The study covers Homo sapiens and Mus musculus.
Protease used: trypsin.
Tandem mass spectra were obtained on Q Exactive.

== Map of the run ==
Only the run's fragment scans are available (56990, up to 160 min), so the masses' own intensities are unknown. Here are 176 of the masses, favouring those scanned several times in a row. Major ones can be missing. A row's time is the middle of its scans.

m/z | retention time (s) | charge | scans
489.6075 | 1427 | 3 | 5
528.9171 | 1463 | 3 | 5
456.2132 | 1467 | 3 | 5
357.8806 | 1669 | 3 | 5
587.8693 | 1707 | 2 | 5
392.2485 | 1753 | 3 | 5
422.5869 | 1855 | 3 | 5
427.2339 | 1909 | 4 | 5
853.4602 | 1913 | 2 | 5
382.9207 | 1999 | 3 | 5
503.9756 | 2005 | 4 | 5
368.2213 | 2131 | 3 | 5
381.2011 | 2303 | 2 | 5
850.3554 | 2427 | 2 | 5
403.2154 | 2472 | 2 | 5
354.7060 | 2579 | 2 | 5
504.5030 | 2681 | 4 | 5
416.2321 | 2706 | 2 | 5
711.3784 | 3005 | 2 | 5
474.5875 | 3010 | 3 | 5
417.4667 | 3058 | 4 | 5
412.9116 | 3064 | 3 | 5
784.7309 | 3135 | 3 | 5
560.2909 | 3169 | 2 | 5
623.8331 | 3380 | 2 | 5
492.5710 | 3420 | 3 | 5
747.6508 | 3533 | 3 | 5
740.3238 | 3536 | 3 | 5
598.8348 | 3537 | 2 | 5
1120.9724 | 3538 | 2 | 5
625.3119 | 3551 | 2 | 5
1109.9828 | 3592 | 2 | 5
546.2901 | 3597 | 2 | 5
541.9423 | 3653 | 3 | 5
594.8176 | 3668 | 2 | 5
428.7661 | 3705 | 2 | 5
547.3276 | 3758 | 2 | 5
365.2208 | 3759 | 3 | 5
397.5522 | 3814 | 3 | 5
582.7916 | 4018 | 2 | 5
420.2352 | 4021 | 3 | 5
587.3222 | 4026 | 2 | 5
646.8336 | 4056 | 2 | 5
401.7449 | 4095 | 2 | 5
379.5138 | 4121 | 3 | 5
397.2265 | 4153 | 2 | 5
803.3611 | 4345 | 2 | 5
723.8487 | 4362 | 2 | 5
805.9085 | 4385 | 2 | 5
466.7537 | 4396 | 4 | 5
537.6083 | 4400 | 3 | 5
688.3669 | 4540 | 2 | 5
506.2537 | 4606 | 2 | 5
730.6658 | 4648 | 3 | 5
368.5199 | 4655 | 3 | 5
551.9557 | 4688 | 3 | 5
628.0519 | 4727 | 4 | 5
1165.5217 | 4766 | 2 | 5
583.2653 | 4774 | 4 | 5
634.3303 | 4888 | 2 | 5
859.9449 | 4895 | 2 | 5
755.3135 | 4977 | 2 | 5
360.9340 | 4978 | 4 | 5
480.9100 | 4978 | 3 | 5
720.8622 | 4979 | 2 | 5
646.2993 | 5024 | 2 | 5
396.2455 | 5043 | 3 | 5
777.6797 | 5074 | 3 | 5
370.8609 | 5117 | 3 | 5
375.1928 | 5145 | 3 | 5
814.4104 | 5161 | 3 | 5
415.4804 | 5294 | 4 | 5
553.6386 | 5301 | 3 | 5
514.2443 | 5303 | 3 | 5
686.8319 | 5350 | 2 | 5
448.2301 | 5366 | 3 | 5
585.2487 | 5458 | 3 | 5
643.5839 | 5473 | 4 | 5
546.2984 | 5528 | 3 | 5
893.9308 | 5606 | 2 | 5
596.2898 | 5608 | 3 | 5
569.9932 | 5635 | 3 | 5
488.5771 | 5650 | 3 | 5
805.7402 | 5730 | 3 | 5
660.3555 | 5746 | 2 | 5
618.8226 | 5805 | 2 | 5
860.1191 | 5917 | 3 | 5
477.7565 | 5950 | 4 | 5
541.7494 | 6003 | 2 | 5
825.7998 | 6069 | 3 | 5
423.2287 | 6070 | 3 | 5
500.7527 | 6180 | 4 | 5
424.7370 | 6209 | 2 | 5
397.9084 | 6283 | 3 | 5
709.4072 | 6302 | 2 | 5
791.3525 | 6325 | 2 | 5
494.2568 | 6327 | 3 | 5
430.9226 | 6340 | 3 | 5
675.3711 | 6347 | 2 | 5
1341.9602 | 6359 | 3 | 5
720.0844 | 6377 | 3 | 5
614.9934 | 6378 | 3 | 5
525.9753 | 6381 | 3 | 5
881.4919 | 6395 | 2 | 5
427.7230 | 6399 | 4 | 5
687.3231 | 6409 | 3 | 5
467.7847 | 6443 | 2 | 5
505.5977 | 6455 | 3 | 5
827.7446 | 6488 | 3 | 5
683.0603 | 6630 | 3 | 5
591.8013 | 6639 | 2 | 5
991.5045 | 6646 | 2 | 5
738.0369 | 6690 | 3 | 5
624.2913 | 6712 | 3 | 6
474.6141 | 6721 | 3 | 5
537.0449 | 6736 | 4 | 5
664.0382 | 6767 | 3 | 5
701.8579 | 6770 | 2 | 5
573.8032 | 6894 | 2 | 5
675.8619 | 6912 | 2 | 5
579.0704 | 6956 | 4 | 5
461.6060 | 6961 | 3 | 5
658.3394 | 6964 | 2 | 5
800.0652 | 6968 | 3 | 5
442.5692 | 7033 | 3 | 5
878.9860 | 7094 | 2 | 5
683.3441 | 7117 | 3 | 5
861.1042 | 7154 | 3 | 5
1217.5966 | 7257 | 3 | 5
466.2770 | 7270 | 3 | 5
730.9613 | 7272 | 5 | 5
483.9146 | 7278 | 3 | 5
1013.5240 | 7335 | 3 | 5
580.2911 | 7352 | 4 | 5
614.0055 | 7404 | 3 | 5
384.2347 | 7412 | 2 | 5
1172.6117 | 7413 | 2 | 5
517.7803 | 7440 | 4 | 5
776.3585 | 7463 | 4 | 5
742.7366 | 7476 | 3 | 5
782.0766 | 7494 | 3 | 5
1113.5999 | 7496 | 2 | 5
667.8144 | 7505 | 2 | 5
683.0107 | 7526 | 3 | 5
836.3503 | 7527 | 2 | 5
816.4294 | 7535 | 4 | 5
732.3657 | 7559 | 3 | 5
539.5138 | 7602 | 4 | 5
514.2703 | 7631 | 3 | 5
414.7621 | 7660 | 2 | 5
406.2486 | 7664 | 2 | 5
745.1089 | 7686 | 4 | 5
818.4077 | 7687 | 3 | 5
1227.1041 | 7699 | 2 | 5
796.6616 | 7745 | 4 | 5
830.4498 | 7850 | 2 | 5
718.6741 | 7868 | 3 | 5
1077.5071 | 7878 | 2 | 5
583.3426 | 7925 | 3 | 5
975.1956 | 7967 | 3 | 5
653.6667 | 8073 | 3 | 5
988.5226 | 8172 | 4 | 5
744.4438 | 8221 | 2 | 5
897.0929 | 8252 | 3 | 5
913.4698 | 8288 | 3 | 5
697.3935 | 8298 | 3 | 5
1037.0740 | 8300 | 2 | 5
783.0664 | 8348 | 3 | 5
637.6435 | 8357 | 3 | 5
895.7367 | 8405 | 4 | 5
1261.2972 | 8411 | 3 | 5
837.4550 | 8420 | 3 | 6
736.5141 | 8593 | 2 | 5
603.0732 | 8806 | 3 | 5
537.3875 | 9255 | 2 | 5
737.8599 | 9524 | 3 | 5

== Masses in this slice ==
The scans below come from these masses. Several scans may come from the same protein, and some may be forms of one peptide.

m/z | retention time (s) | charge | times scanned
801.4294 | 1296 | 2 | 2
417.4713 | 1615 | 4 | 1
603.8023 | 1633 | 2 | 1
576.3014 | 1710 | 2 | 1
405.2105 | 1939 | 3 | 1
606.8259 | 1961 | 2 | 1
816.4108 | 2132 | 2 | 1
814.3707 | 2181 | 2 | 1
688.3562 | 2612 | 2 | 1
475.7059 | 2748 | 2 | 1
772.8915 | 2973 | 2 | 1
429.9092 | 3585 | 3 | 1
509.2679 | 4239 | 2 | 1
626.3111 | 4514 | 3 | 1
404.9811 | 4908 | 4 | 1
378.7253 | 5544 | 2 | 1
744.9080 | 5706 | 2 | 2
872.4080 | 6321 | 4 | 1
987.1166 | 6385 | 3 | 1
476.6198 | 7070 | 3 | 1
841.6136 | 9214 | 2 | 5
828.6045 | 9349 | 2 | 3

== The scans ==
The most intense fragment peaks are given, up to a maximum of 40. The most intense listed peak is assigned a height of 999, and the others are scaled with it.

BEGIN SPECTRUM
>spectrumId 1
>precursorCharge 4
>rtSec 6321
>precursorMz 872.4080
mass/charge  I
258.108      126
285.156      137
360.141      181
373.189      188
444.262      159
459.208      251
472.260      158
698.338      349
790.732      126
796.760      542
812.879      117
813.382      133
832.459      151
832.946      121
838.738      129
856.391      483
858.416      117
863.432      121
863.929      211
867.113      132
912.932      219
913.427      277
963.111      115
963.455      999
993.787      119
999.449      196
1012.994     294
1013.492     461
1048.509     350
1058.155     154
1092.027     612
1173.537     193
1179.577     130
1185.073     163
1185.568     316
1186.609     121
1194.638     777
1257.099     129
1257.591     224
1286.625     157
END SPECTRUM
Interpreted peaks: {"258.108": "QE internal", "285.156": "GVQ internal", "373.189": "b4", "444.262": "a5", "472.260": "b5", "698.338": "y11++", "812.879": "y13++", "813.382": "y13++ isotope", "856.391": "y14++", "858.416": "b8", "912.932": "y15++", "913.427": "y15++ isotope", "963.455": "y16++", "1012.994": "y17++", "1013.492": "y17++ isotope", "1048.509": "y18++", "1092.027": "y19++", "1185.073": "y20++", "1185.568": "y20++ isotope", "1257.099": "y22++", "1257.591": "y22++ isotope"}
ID: AMLGVQEEDGSWSAVTLSNDHNAQNERELER at M+1 (confidence 0.90)
Protein: [Pyruvate dehydrogenase [acetyl-transferring]]-phosphatase 1, mitochondrial (PDP1, Q9P0J1)

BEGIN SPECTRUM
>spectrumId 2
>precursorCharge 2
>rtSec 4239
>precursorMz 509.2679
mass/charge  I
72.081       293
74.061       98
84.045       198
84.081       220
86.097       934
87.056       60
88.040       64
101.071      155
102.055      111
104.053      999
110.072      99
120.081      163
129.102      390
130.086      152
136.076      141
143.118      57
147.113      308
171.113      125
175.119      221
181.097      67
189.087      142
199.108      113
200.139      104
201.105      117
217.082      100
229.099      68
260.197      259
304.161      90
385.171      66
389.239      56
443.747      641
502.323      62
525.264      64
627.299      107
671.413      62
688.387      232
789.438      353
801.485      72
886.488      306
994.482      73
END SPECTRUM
Interpreted peaks: {"74.061": "imm(T)", "84.045": "imm(E-H2O)", "84.081": "imm(K-NH3)", "86.097": "imm(L/I)", "102.055": "imm(E)", "104.053": "imm(M)", "129.102": "y1-H2O", "130.086": "y1-NH3", "147.113": "y1", "171.113": "PT-CO internal", "181.097": "PT-H2O internal", "199.108": "PT internal", "201.105": "a2", "229.099": "b2", "260.197": "y2", "385.171": "PTGE internal", "389.239": "y3", "443.747": "y8++", "502.323": "y4", "627.299": "PTGEIE internal", "688.387": "y6", "789.438": "y7", "886.488": "y8"}
ID: MPTGEIEIK (confidence 0.99)
Protein: Aspartate--tRNA ligase, mitochondrial (DARS2, Q6PI48)

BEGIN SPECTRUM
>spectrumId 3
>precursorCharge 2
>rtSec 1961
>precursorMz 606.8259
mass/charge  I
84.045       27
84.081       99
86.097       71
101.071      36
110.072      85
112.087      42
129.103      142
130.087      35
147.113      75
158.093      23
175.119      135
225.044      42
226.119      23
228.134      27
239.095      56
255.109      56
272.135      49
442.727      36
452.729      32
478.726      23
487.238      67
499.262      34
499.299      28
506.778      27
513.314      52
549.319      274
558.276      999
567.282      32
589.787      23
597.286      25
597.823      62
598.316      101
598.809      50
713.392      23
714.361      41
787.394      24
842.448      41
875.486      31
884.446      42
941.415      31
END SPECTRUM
Interpreted peaks: {"84.045": "imm(Q-NH3)", "86.097": "imm(L/I)", "101.071": "imm(Q)", "112.087": "imm(R-NH3)", "158.093": "y1-NH3", "175.119": "y1", "228.134": "IGG internal", "255.109": "b2-NH3", "272.135": "b2", "499.299": "y5", "549.319": "y10++", "597.823": "precursor-H2O++", "598.316": "precursor-NH3++", "714.361": "b6", "842.448": "y8"}
ID: DRVTNQPIGGR (confidence 0.99)
Protein: DNA-directed RNA polymerase I subunit RPA2 (POLR1B, Q9H9Y6)

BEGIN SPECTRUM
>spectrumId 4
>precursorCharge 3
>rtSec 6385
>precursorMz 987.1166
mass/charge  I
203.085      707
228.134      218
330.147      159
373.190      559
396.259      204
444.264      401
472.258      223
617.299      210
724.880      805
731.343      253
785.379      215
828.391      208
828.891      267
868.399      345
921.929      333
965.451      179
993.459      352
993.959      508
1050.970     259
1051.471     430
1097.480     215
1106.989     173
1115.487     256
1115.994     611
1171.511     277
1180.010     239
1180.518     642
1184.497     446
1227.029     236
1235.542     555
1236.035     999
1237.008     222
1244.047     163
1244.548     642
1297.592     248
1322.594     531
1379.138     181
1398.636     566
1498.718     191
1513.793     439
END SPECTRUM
Interpreted peaks: {"203.085": "b2", "373.190": "b4", "472.258": "b5", "785.379": "y14++", "828.891": "y15++", "921.929": "y16++", "965.451": "y17++", "993.959": "y18++", "1051.471": "y19++", "1106.989": "y20-H2O++", "1115.994": "y20++", "1180.518": "y21++", "1235.542": "y22-H2O++", "1236.035": "y22-NH3++", "1244.548": "y22++", "1322.594": "y24++", "1379.138": "y25++", "1498.718": "y13"}
ID: AMLGVQEEDGSWSAVTLSNDHNAQDER (confidence 0.70) or AMLGVQEEDGSWSAVTLSNDHNAQNER at M+1 (confidence 0.15)
Protein: [Pyruvate dehydrogenase [acetyl-transferring]]-phosphatase 1, mitochondrial (Pdp1, Q05BF9, Mus musculus), if the peptide is right

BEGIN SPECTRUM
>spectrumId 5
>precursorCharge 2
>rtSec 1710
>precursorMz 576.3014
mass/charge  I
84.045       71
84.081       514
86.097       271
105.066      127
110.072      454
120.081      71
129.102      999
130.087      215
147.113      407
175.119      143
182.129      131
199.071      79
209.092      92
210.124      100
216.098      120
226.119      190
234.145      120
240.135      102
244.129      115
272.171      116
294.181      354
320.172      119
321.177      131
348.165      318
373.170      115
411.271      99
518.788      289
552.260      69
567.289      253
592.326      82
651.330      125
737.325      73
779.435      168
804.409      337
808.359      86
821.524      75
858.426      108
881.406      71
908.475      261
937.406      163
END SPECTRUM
Interpreted peaks: {"84.045": "imm(E-H2O)", "84.081": "imm(K-NH3)", "120.081": "imm(F)", "129.102": "y1-H2O", "130.087": "y1-NH3", "147.113": "y1", "226.119": "b2-H2O", "244.129": "b2", "294.181": "y2", "373.170": "b3", "518.788": "y8++", "552.260": "y4", "567.289": "precursor-H2O++", "651.330": "y5", "779.435": "y6", "858.426": "b7", "908.475": "y7"}
ID: DKEKVEEFK (confidence 0.99)
Protein: Structural maintenance of chromosomes protein 4 (SMC4, Q9NTJ3)

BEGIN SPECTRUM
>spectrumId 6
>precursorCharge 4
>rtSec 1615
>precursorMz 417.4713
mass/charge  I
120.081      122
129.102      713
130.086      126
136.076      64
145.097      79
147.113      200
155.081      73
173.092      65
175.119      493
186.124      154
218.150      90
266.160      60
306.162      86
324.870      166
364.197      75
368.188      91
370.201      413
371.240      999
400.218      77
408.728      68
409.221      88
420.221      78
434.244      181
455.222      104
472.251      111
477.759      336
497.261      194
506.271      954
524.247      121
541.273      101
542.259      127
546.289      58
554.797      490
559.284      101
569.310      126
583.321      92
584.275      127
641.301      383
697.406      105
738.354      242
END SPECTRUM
Interpreted peaks: {"145.097": "TA-CO internal", "155.081": "PG internal", "173.092": "TA internal", "175.119": "y1", "186.124": "b2", "370.201": "y11+++", "371.240": "y3", "434.244": "y8++", "455.222": "b5-NH3", "472.251": "b5", "477.759": "y9++", "497.261": "y10-H2O++", "506.271": "y10++", "541.273": "b6-H2O", "542.259": "b6-NH3", "546.289": "y11-NH3++", "554.797": "y11++", "559.284": "b6", "583.321": "y5"}
ID: GKTANSPGSGARPDPVR (confidence 0.99)
Protein: Probable ATP-dependent RNA helicase DDX10 (DDX10, Q13206)

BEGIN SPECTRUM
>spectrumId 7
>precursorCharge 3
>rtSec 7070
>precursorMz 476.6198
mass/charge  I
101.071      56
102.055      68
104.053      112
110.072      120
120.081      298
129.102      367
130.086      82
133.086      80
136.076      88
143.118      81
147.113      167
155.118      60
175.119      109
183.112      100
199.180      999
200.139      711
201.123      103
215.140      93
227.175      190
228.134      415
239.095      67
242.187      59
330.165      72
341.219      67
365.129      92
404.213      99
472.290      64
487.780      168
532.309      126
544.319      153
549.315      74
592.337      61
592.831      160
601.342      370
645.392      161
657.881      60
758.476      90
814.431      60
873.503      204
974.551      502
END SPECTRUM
Interpreted peaks: {"101.071": "imm(Q)", "102.055": "imm(E)", "129.102": "y1-H2O", "130.086": "y1-NH3", "147.113": "y1", "199.180": "a2", "200.139": "IN-CO internal", "215.140": "LT internal", "227.175": "b2", "228.134": "IN internal", "242.187": "LK internal", "330.165": "LTD internal", "341.219": "b3", "404.213": "y3", "487.780": "y8++", "532.309": "y4", "544.319": "y9++", "592.337": "y10-H2O++", "592.831": "y10-NH3++", "601.342": "y10++", "645.392": "y5", "657.881": "y11++", "758.476": "y6", "873.503": "y7", "974.551": "y8"}
ID: LINLTDILKQEK (confidence 0.99)
Protein: Phosphatidylinositol 4,5-bisphosphate 3-kinase catalytic subunit alpha isoform (PIK3CA, P42336)

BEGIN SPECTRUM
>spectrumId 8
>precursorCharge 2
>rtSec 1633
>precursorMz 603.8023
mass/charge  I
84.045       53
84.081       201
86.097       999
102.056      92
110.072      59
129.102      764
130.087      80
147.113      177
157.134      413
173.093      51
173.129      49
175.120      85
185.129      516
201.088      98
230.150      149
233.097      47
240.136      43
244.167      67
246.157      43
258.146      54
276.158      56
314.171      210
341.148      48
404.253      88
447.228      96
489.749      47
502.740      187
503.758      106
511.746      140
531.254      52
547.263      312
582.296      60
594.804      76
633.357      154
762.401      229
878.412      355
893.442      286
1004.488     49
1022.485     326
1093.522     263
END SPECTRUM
Interpreted peaks: {"84.045": "imm(E-H2O)", "84.081": "imm(K-NH3)", "86.097": "imm(L/I)", "102.056": "imm(E)", "129.102": "y1-H2O", "130.087": "y1-NH3", "147.113": "y1", "157.134": "a2", "173.093": "AE-CO internal", "185.129": "b2", "201.088": "AE internal", "258.146": "y2-H2O", "276.158": "y2", "314.171": "b3", "404.253": "y3", "447.228": "y7++", "502.740": "y8-H2O++", "511.746": "y8++", "547.263": "y9++", "594.804": "precursor-H2O++", "633.357": "y5", "762.401": "y6", "893.442": "y7", "1022.485": "y8", "1093.522": "y9"}
ID: IAEMETQKEK (confidence 0.90)
Protein: Structural maintenance of chromosomes protein 4 (SMC4, Q9NTJ3)

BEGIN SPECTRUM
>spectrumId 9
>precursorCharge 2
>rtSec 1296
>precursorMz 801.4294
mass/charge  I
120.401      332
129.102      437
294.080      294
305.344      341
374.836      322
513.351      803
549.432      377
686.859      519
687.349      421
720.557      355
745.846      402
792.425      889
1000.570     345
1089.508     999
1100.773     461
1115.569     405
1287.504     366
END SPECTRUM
Interpreted peaks: none
ID: unidentified

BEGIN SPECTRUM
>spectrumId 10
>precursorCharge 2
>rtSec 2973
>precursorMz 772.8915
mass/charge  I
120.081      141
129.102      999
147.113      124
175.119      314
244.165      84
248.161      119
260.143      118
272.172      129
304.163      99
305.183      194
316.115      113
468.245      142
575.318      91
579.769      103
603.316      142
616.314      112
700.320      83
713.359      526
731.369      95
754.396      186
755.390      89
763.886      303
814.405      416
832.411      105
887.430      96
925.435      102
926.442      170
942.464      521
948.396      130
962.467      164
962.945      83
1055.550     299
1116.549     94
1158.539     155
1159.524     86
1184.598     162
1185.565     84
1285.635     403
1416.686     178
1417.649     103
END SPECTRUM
Interpreted peaks: {"175.119": "y1", "260.143": "b2", "272.172": "y2", "603.316": "b5", "713.359": "y6", "731.369": "b6", "763.886": "precursor-H2O++", "814.405": "y7", "925.435": "y8-NH3", "942.464": "y8", "1055.550": "y9", "1184.598": "y10", "1285.635": "y11", "1416.686": "y12"}
ID: KMTEIQTPENTPR (confidence 0.99)
Protein: Structural maintenance of chromosomes protein 4 (SMC4, Q9NTJ3)

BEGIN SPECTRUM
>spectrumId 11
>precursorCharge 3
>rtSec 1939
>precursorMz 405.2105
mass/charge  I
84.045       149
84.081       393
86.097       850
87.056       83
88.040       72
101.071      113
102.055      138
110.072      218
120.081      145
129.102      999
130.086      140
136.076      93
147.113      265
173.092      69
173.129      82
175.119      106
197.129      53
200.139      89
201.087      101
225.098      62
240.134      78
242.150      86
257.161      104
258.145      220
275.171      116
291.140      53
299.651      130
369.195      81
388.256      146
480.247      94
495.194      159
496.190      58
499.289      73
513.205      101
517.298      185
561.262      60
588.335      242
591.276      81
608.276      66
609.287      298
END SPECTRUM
Interpreted peaks: {"84.045": "imm(E-H2O)", "84.081": "imm(K-NH3)", "86.097": "imm(L/I)", "87.056": "a1", "101.071": "imm(Q)", "102.055": "imm(E)", "110.072": "imm(H)", "129.102": "y1-H2O", "130.086": "y1-NH3", "147.113": "y1", "173.092": "AE-CO internal", "201.087": "AE internal", "225.098": "SH internal", "242.150": "IQ internal", "257.161": "y2-H2O", "258.145": "y2-NH3", "275.171": "y2", "388.256": "y3", "495.194": "b5-H2O", "499.289": "y4-H2O", "513.205": "b5", "517.298": "y4", "588.335": "y5", "608.276": "b6-H2O"}
ID: NSHSSIAEIQK (confidence 0.99)
Protein: Vacuolar protein sorting-associated protein 37A (VPS37A, Q8NEZ2)

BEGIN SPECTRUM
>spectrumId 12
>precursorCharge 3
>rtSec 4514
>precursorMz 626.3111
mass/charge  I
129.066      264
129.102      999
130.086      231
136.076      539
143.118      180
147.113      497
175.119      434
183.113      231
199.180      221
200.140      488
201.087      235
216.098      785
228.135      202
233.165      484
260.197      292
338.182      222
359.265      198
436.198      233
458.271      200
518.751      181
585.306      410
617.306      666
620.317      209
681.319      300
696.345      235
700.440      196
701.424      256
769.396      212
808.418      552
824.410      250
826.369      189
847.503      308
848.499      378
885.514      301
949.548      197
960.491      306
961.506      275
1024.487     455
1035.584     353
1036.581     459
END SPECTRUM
Interpreted peaks: {"136.076": "imm(Y)", "175.119": "y1", "338.182": "y2", "617.306": "y10-NH3++", "681.319": "y5", "696.345": "b13-H2O++", "769.396": "y13++", "826.369": "b8"}
ID: NSHSSIAEIQKDVEYR at M+1 (confidence 0.80)
Protein: Vacuolar protein sorting-associated protein 37A (VPS37A, Q8NEZ2), if the peptide is right

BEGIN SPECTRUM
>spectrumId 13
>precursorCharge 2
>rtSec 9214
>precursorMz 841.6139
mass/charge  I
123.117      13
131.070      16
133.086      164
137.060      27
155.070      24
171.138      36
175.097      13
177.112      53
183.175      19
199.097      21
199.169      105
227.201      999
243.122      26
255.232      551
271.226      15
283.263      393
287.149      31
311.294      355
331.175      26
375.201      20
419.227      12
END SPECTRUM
Interpreted peaks: none
ID: no peptide assigned

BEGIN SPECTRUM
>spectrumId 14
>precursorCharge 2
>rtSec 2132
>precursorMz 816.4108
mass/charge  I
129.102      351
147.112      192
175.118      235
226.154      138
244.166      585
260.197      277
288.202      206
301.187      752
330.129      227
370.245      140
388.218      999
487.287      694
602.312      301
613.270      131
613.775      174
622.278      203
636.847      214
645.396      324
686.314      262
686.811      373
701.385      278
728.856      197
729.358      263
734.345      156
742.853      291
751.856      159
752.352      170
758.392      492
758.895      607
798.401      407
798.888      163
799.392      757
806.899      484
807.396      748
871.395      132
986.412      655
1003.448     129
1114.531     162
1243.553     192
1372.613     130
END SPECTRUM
Interpreted peaks: {"129.102": "y1-H2O", "147.112": "y1", "260.197": "y2", "370.245": "y3-H2O", "613.270": "b10-H2O++", "613.775": "b10-NH3++", "622.278": "b10++", "636.847": "y10++", "645.396": "y5", "686.314": "b11++", "686.811": "b11++ isotope", "734.345": "b12-NH3++", "742.853": "b12++", "758.392": "y12++", "758.895": "y12++ isotope", "806.899": "precursor-H2O++", "807.396": "precursor-NH3++", "871.395": "b7", "986.412": "b8", "1114.531": "b9", "1243.553": "b10"}
ID: DNELRENDKEQLK at M+1 (confidence 0.99)
Protein: Phosphatidylinositol 4,5-bisphosphate 3-kinase catalytic subunit alpha isoform (PIK3CA, P42336)

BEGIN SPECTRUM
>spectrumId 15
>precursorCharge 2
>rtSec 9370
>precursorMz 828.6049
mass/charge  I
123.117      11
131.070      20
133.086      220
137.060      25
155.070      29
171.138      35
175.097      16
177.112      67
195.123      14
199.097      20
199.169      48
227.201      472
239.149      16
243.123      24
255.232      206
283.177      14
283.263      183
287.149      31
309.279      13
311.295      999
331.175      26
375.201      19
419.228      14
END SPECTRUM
Interpreted peaks: none
ID: unidentified

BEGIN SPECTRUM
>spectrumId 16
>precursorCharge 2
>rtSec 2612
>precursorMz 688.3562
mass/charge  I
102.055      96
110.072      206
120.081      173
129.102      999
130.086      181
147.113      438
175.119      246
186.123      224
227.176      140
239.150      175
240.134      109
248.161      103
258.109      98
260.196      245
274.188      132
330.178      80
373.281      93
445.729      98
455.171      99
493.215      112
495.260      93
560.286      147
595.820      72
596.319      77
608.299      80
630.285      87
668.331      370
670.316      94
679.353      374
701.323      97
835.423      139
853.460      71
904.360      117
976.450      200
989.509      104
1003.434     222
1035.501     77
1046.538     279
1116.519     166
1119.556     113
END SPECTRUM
Interpreted peaks: {"102.055": "imm(E)", "129.102": "y1-H2O", "130.086": "y1-NH3", "147.113": "y1", "260.196": "y2", "330.178": "b4", "373.281": "y3", "493.215": "b11-H2O++", "495.260": "y9++", "679.353": "precursor-H2O++", "904.360": "b10", "989.509": "y9", "1003.434": "b11", "1046.538": "y10", "1116.519": "b12"}
ID: SGGKGGEDESVILK (confidence 0.90)
Protein: Rho GTPase-activating protein 26 (ARHGAP26, Q9UNA1)

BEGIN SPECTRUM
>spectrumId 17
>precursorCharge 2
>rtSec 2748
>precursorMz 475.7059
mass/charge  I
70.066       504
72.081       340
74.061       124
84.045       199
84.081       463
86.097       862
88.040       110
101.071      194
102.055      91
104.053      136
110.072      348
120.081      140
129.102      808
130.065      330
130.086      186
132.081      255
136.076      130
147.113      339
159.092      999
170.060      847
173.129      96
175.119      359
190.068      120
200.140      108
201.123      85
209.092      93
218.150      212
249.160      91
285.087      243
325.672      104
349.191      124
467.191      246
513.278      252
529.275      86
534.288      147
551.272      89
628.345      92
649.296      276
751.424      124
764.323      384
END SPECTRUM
Interpreted peaks: {"84.045": "imm(E-H2O)", "84.081": "imm(K-NH3)", "88.040": "imm(D)", "102.055": "imm(E)", "104.053": "imm(M)", "129.102": "y1-H2O", "130.086": "y1-NH3", "147.113": "y1", "159.092": "imm(W)", "200.140": "y2-H2O", "201.123": "y2-NH3", "218.150": "y2", "349.191": "y3", "467.191": "precursor-NH3++", "649.296": "y6", "764.323": "y7"}
ID: WDGNEMAK (confidence 0.99)
Protein: BRISC and BRCA1-A complex member 2 (BABAM2, Q9NXR7)

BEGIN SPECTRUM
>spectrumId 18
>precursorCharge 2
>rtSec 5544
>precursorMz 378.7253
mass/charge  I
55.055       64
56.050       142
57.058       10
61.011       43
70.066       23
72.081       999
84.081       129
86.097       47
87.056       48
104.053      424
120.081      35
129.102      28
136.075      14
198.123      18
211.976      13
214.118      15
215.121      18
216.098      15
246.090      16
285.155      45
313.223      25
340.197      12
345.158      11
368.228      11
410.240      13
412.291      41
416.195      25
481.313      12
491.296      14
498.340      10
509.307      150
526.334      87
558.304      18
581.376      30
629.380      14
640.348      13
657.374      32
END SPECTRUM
Interpreted peaks: none
ID: no reliable match

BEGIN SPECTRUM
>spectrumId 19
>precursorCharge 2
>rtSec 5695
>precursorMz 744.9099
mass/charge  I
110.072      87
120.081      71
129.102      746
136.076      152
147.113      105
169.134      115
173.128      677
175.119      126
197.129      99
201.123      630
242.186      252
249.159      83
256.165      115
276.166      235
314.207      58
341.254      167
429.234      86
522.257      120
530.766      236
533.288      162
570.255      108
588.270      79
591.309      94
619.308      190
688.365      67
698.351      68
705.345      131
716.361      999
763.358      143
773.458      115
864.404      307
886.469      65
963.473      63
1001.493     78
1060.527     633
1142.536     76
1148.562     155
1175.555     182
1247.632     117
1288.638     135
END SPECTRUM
Interpreted peaks: {"120.081": "imm(F)", "129.102": "y1-H2O", "136.076": "imm(Y)", "147.113": "y1", "242.186": "b2", "341.254": "b3", "522.257": "y4", "570.255": "PPPYD internal", "619.308": "y5", "688.365": "y12++", "698.351": "y6-H2O", "716.361": "y6", "773.458": "b7", "886.469": "y8", "1001.493": "y9", "1148.562": "y10", "1247.632": "y11"}
ID: LKVFDGIPPPYDK (confidence 0.99)
Protein: Large ribosomal subunit protein uL13 (RPL13A, P40429) (or a close relative)
Likely also present: TVLDPVTGDLSDTR, charge 2, m/z 744.88; its peaks: y1 175.119, b2 201.123, y2 276.166, b3 314.207, b4 429.234, y5 591.309, y7 763.358, y8 864.404, y9 963.473, y10 1060.527, y11 1175.555, y12 1288.638

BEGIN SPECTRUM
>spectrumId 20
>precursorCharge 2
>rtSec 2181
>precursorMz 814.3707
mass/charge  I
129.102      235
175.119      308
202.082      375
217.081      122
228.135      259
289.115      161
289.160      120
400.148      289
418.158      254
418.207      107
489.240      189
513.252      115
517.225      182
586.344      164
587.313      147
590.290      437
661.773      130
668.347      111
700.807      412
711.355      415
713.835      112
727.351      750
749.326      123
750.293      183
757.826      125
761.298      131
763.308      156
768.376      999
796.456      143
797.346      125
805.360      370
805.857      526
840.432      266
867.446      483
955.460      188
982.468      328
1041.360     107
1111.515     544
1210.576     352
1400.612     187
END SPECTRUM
Interpreted peaks: {"175.119": "y1", "202.082": "b2", "217.081": "SE internal", "289.115": "b3", "289.160": "y2", "400.148": "b4-H2O", "418.158": "b4", "513.252": "y4", "517.225": "b5", "661.773": "b13-NH3++", "711.355": "y6", "713.835": "y13++", "761.298": "b7", "768.376": "y7", "805.360": "precursor-H2O++", "805.857": "precursor-NH3++", "867.446": "y8", "982.468": "y9", "1111.515": "y10", "1210.576": "y11"}
ID: SNSEVEDVGPTSHNR (confidence 0.99)
Protein: Probable ATP-dependent RNA helicase DDX10 (DDX10, Q13206)

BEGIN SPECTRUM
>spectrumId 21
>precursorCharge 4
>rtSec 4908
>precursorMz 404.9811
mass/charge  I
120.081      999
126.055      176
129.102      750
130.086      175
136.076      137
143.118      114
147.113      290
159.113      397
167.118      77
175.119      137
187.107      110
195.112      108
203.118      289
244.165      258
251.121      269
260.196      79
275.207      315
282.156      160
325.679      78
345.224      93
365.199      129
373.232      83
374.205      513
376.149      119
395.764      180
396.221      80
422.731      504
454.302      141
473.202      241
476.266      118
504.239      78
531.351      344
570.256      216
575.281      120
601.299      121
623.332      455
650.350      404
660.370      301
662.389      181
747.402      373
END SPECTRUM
Relative to scan 19, this peptide measures about 128.09 Da heavier. The peaks in common include that scan's y1. Moved by the same mass: that scan's y4 to 650.350 (y5 here), y5 to 747.402 (y6 here).
Interpreted peaks: {"120.081": "imm(F)", "129.102": "y1-H2O", "130.086": "y1-NH3", "136.076": "imm(Y)", "147.113": "y1", "167.118": "PP-CO internal", "187.107": "y3-NH3++", "195.112": "PP internal", "275.207": "y2", "282.156": "y7+++", "325.679": "y5++", "365.199": "y6-H2O++", "374.205": "y6++", "376.149": "PYD internal", "422.731": "y7++", "473.202": "PPYD internal", "570.256": "PPPYD internal", "601.299": "PPYDK internal", "650.350": "y5", "660.370": "b6", "747.402": "y6"}
ID: LKVFDGIPPPYDKK (confidence 0.90)
Protein: Large ribosomal subunit protein uL13 (RPL13A, P40429) (or a close relative)

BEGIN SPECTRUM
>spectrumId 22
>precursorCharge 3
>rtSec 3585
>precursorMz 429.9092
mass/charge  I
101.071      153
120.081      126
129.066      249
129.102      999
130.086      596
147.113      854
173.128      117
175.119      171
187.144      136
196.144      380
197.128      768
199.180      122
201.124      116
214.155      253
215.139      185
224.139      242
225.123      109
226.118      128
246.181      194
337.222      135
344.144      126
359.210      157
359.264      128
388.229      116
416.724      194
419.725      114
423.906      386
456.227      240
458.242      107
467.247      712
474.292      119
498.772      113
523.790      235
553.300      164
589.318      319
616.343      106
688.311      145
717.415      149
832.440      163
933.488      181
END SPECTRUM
Interpreted peaks: {"101.071": "a1", "129.102": "y1-H2O", "130.086": "y1-NH3", "147.113": "y1", "187.144": "IT-CO internal", "197.128": "IT-H2O internal", "214.155": "a2", "215.139": "IT internal", "224.139": "b2-H2O", "225.123": "b2-NH3", "246.181": "y2", "337.222": "b3-H2O", "344.144": "DDL internal", "359.210": "y6++", "359.264": "y3", "416.724": "y7++", "423.906": "precursor-H2O+++", "456.227": "b8-H2O++", "458.242": "y8-H2O++", "467.247": "y8++", "474.292": "y4", "523.790": "y9++", "553.300": "b5-H2O", "589.318": "y5", "717.415": "y6", "832.440": "y7", "933.488": "y8"}
ID: QIITDKDDLVK (confidence 0.99)
Protein: Vacuolar protein sorting-associated protein 37A (VPS37A, Q8NEZ2)

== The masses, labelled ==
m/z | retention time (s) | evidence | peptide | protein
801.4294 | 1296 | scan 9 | unlabelled | -
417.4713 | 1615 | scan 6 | GKTANSPGSGARPDPVR | DDX10
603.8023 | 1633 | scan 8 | IAEMETQKEK | SMC4
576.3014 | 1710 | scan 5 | DKEKVEEFK | SMC4
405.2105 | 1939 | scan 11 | NSHSSIAEIQK | VPS37A
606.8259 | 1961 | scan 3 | DRVTNQPIGGR | POLR1B
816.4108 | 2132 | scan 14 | DNELRENDKEQLK at M+1 | PIK3CA
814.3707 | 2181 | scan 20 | SNSEVEDVGPTSHNR | DDX10
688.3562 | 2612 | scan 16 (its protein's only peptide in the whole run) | SGGKGGEDESVILK | ARHGAP26 (rests on one peptide)
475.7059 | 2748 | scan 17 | WDGNEMAK | BABAM2
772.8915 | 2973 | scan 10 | KMTEIQTPENTPR | SMC4
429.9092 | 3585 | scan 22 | QIITDKDDLVK | VPS37A
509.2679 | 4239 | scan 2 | MPTGEIEIK | DARS2
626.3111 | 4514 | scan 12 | NSHSSIAEIQKDVEYR at M+1 (uncertain) | VPS37A, if the peptide is right
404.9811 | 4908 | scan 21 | LKVFDGIPPPYDKK | RPL13A (or a close relative)
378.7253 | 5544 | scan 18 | unlabelled | -
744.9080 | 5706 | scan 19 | LKVFDGIPPPYDK | RPL13A (or a close relative)
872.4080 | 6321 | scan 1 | AMLGVQEEDGSWSAVTLSNDHNAQNERELER at M+1 | PDP1
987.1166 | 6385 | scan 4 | AMLGVQEEDGSWSAVTLSNDHNAQDER (uncertain) | Pdp1, if the peptide is right
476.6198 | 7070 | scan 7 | LINLTDILKQEK | PIK3CA
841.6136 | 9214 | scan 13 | unlabelled | -
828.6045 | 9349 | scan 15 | unlabelled | -

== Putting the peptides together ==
- Scans 5, 8 and 10: 3 peptides of Structural maintenance of chromosomes protein 4 (SMC4, Q9NTJ3). These scans cover residues 334-343, 421-429 and 680-692 of its 1288 residues.
- Scans 6 and 20: 2 peptides of Probable ATP-dependent RNA helicase DDX10 (DDX10, Q13206). These scans cover residues 2-18 and 829-843 of its 875 residues.
- Scans 7 and 14: 2 peptides of Phosphatidylinositol 4,5-bisphosphate 3-kinase catalytic subunit alpha isoform (PIK3CA, P42336). These scans cover residues 520-532 and 712-723 of its 1068 residues.
- Scans 11 and 22: 2 peptides of Vacuolar protein sorting-associated protein 37A (VPS37A, Q8NEZ2). These scans cover residues 38-48 and 264-274 of its 397 residues. Scan 12 may belong here too.
- Scans 19 and 21: 2 peptides of Large ribosomal subunit protein uL13 (RPL13A, P40429). These scans cover residues 102-115 of its 203 residues. Each could also come from a close relative.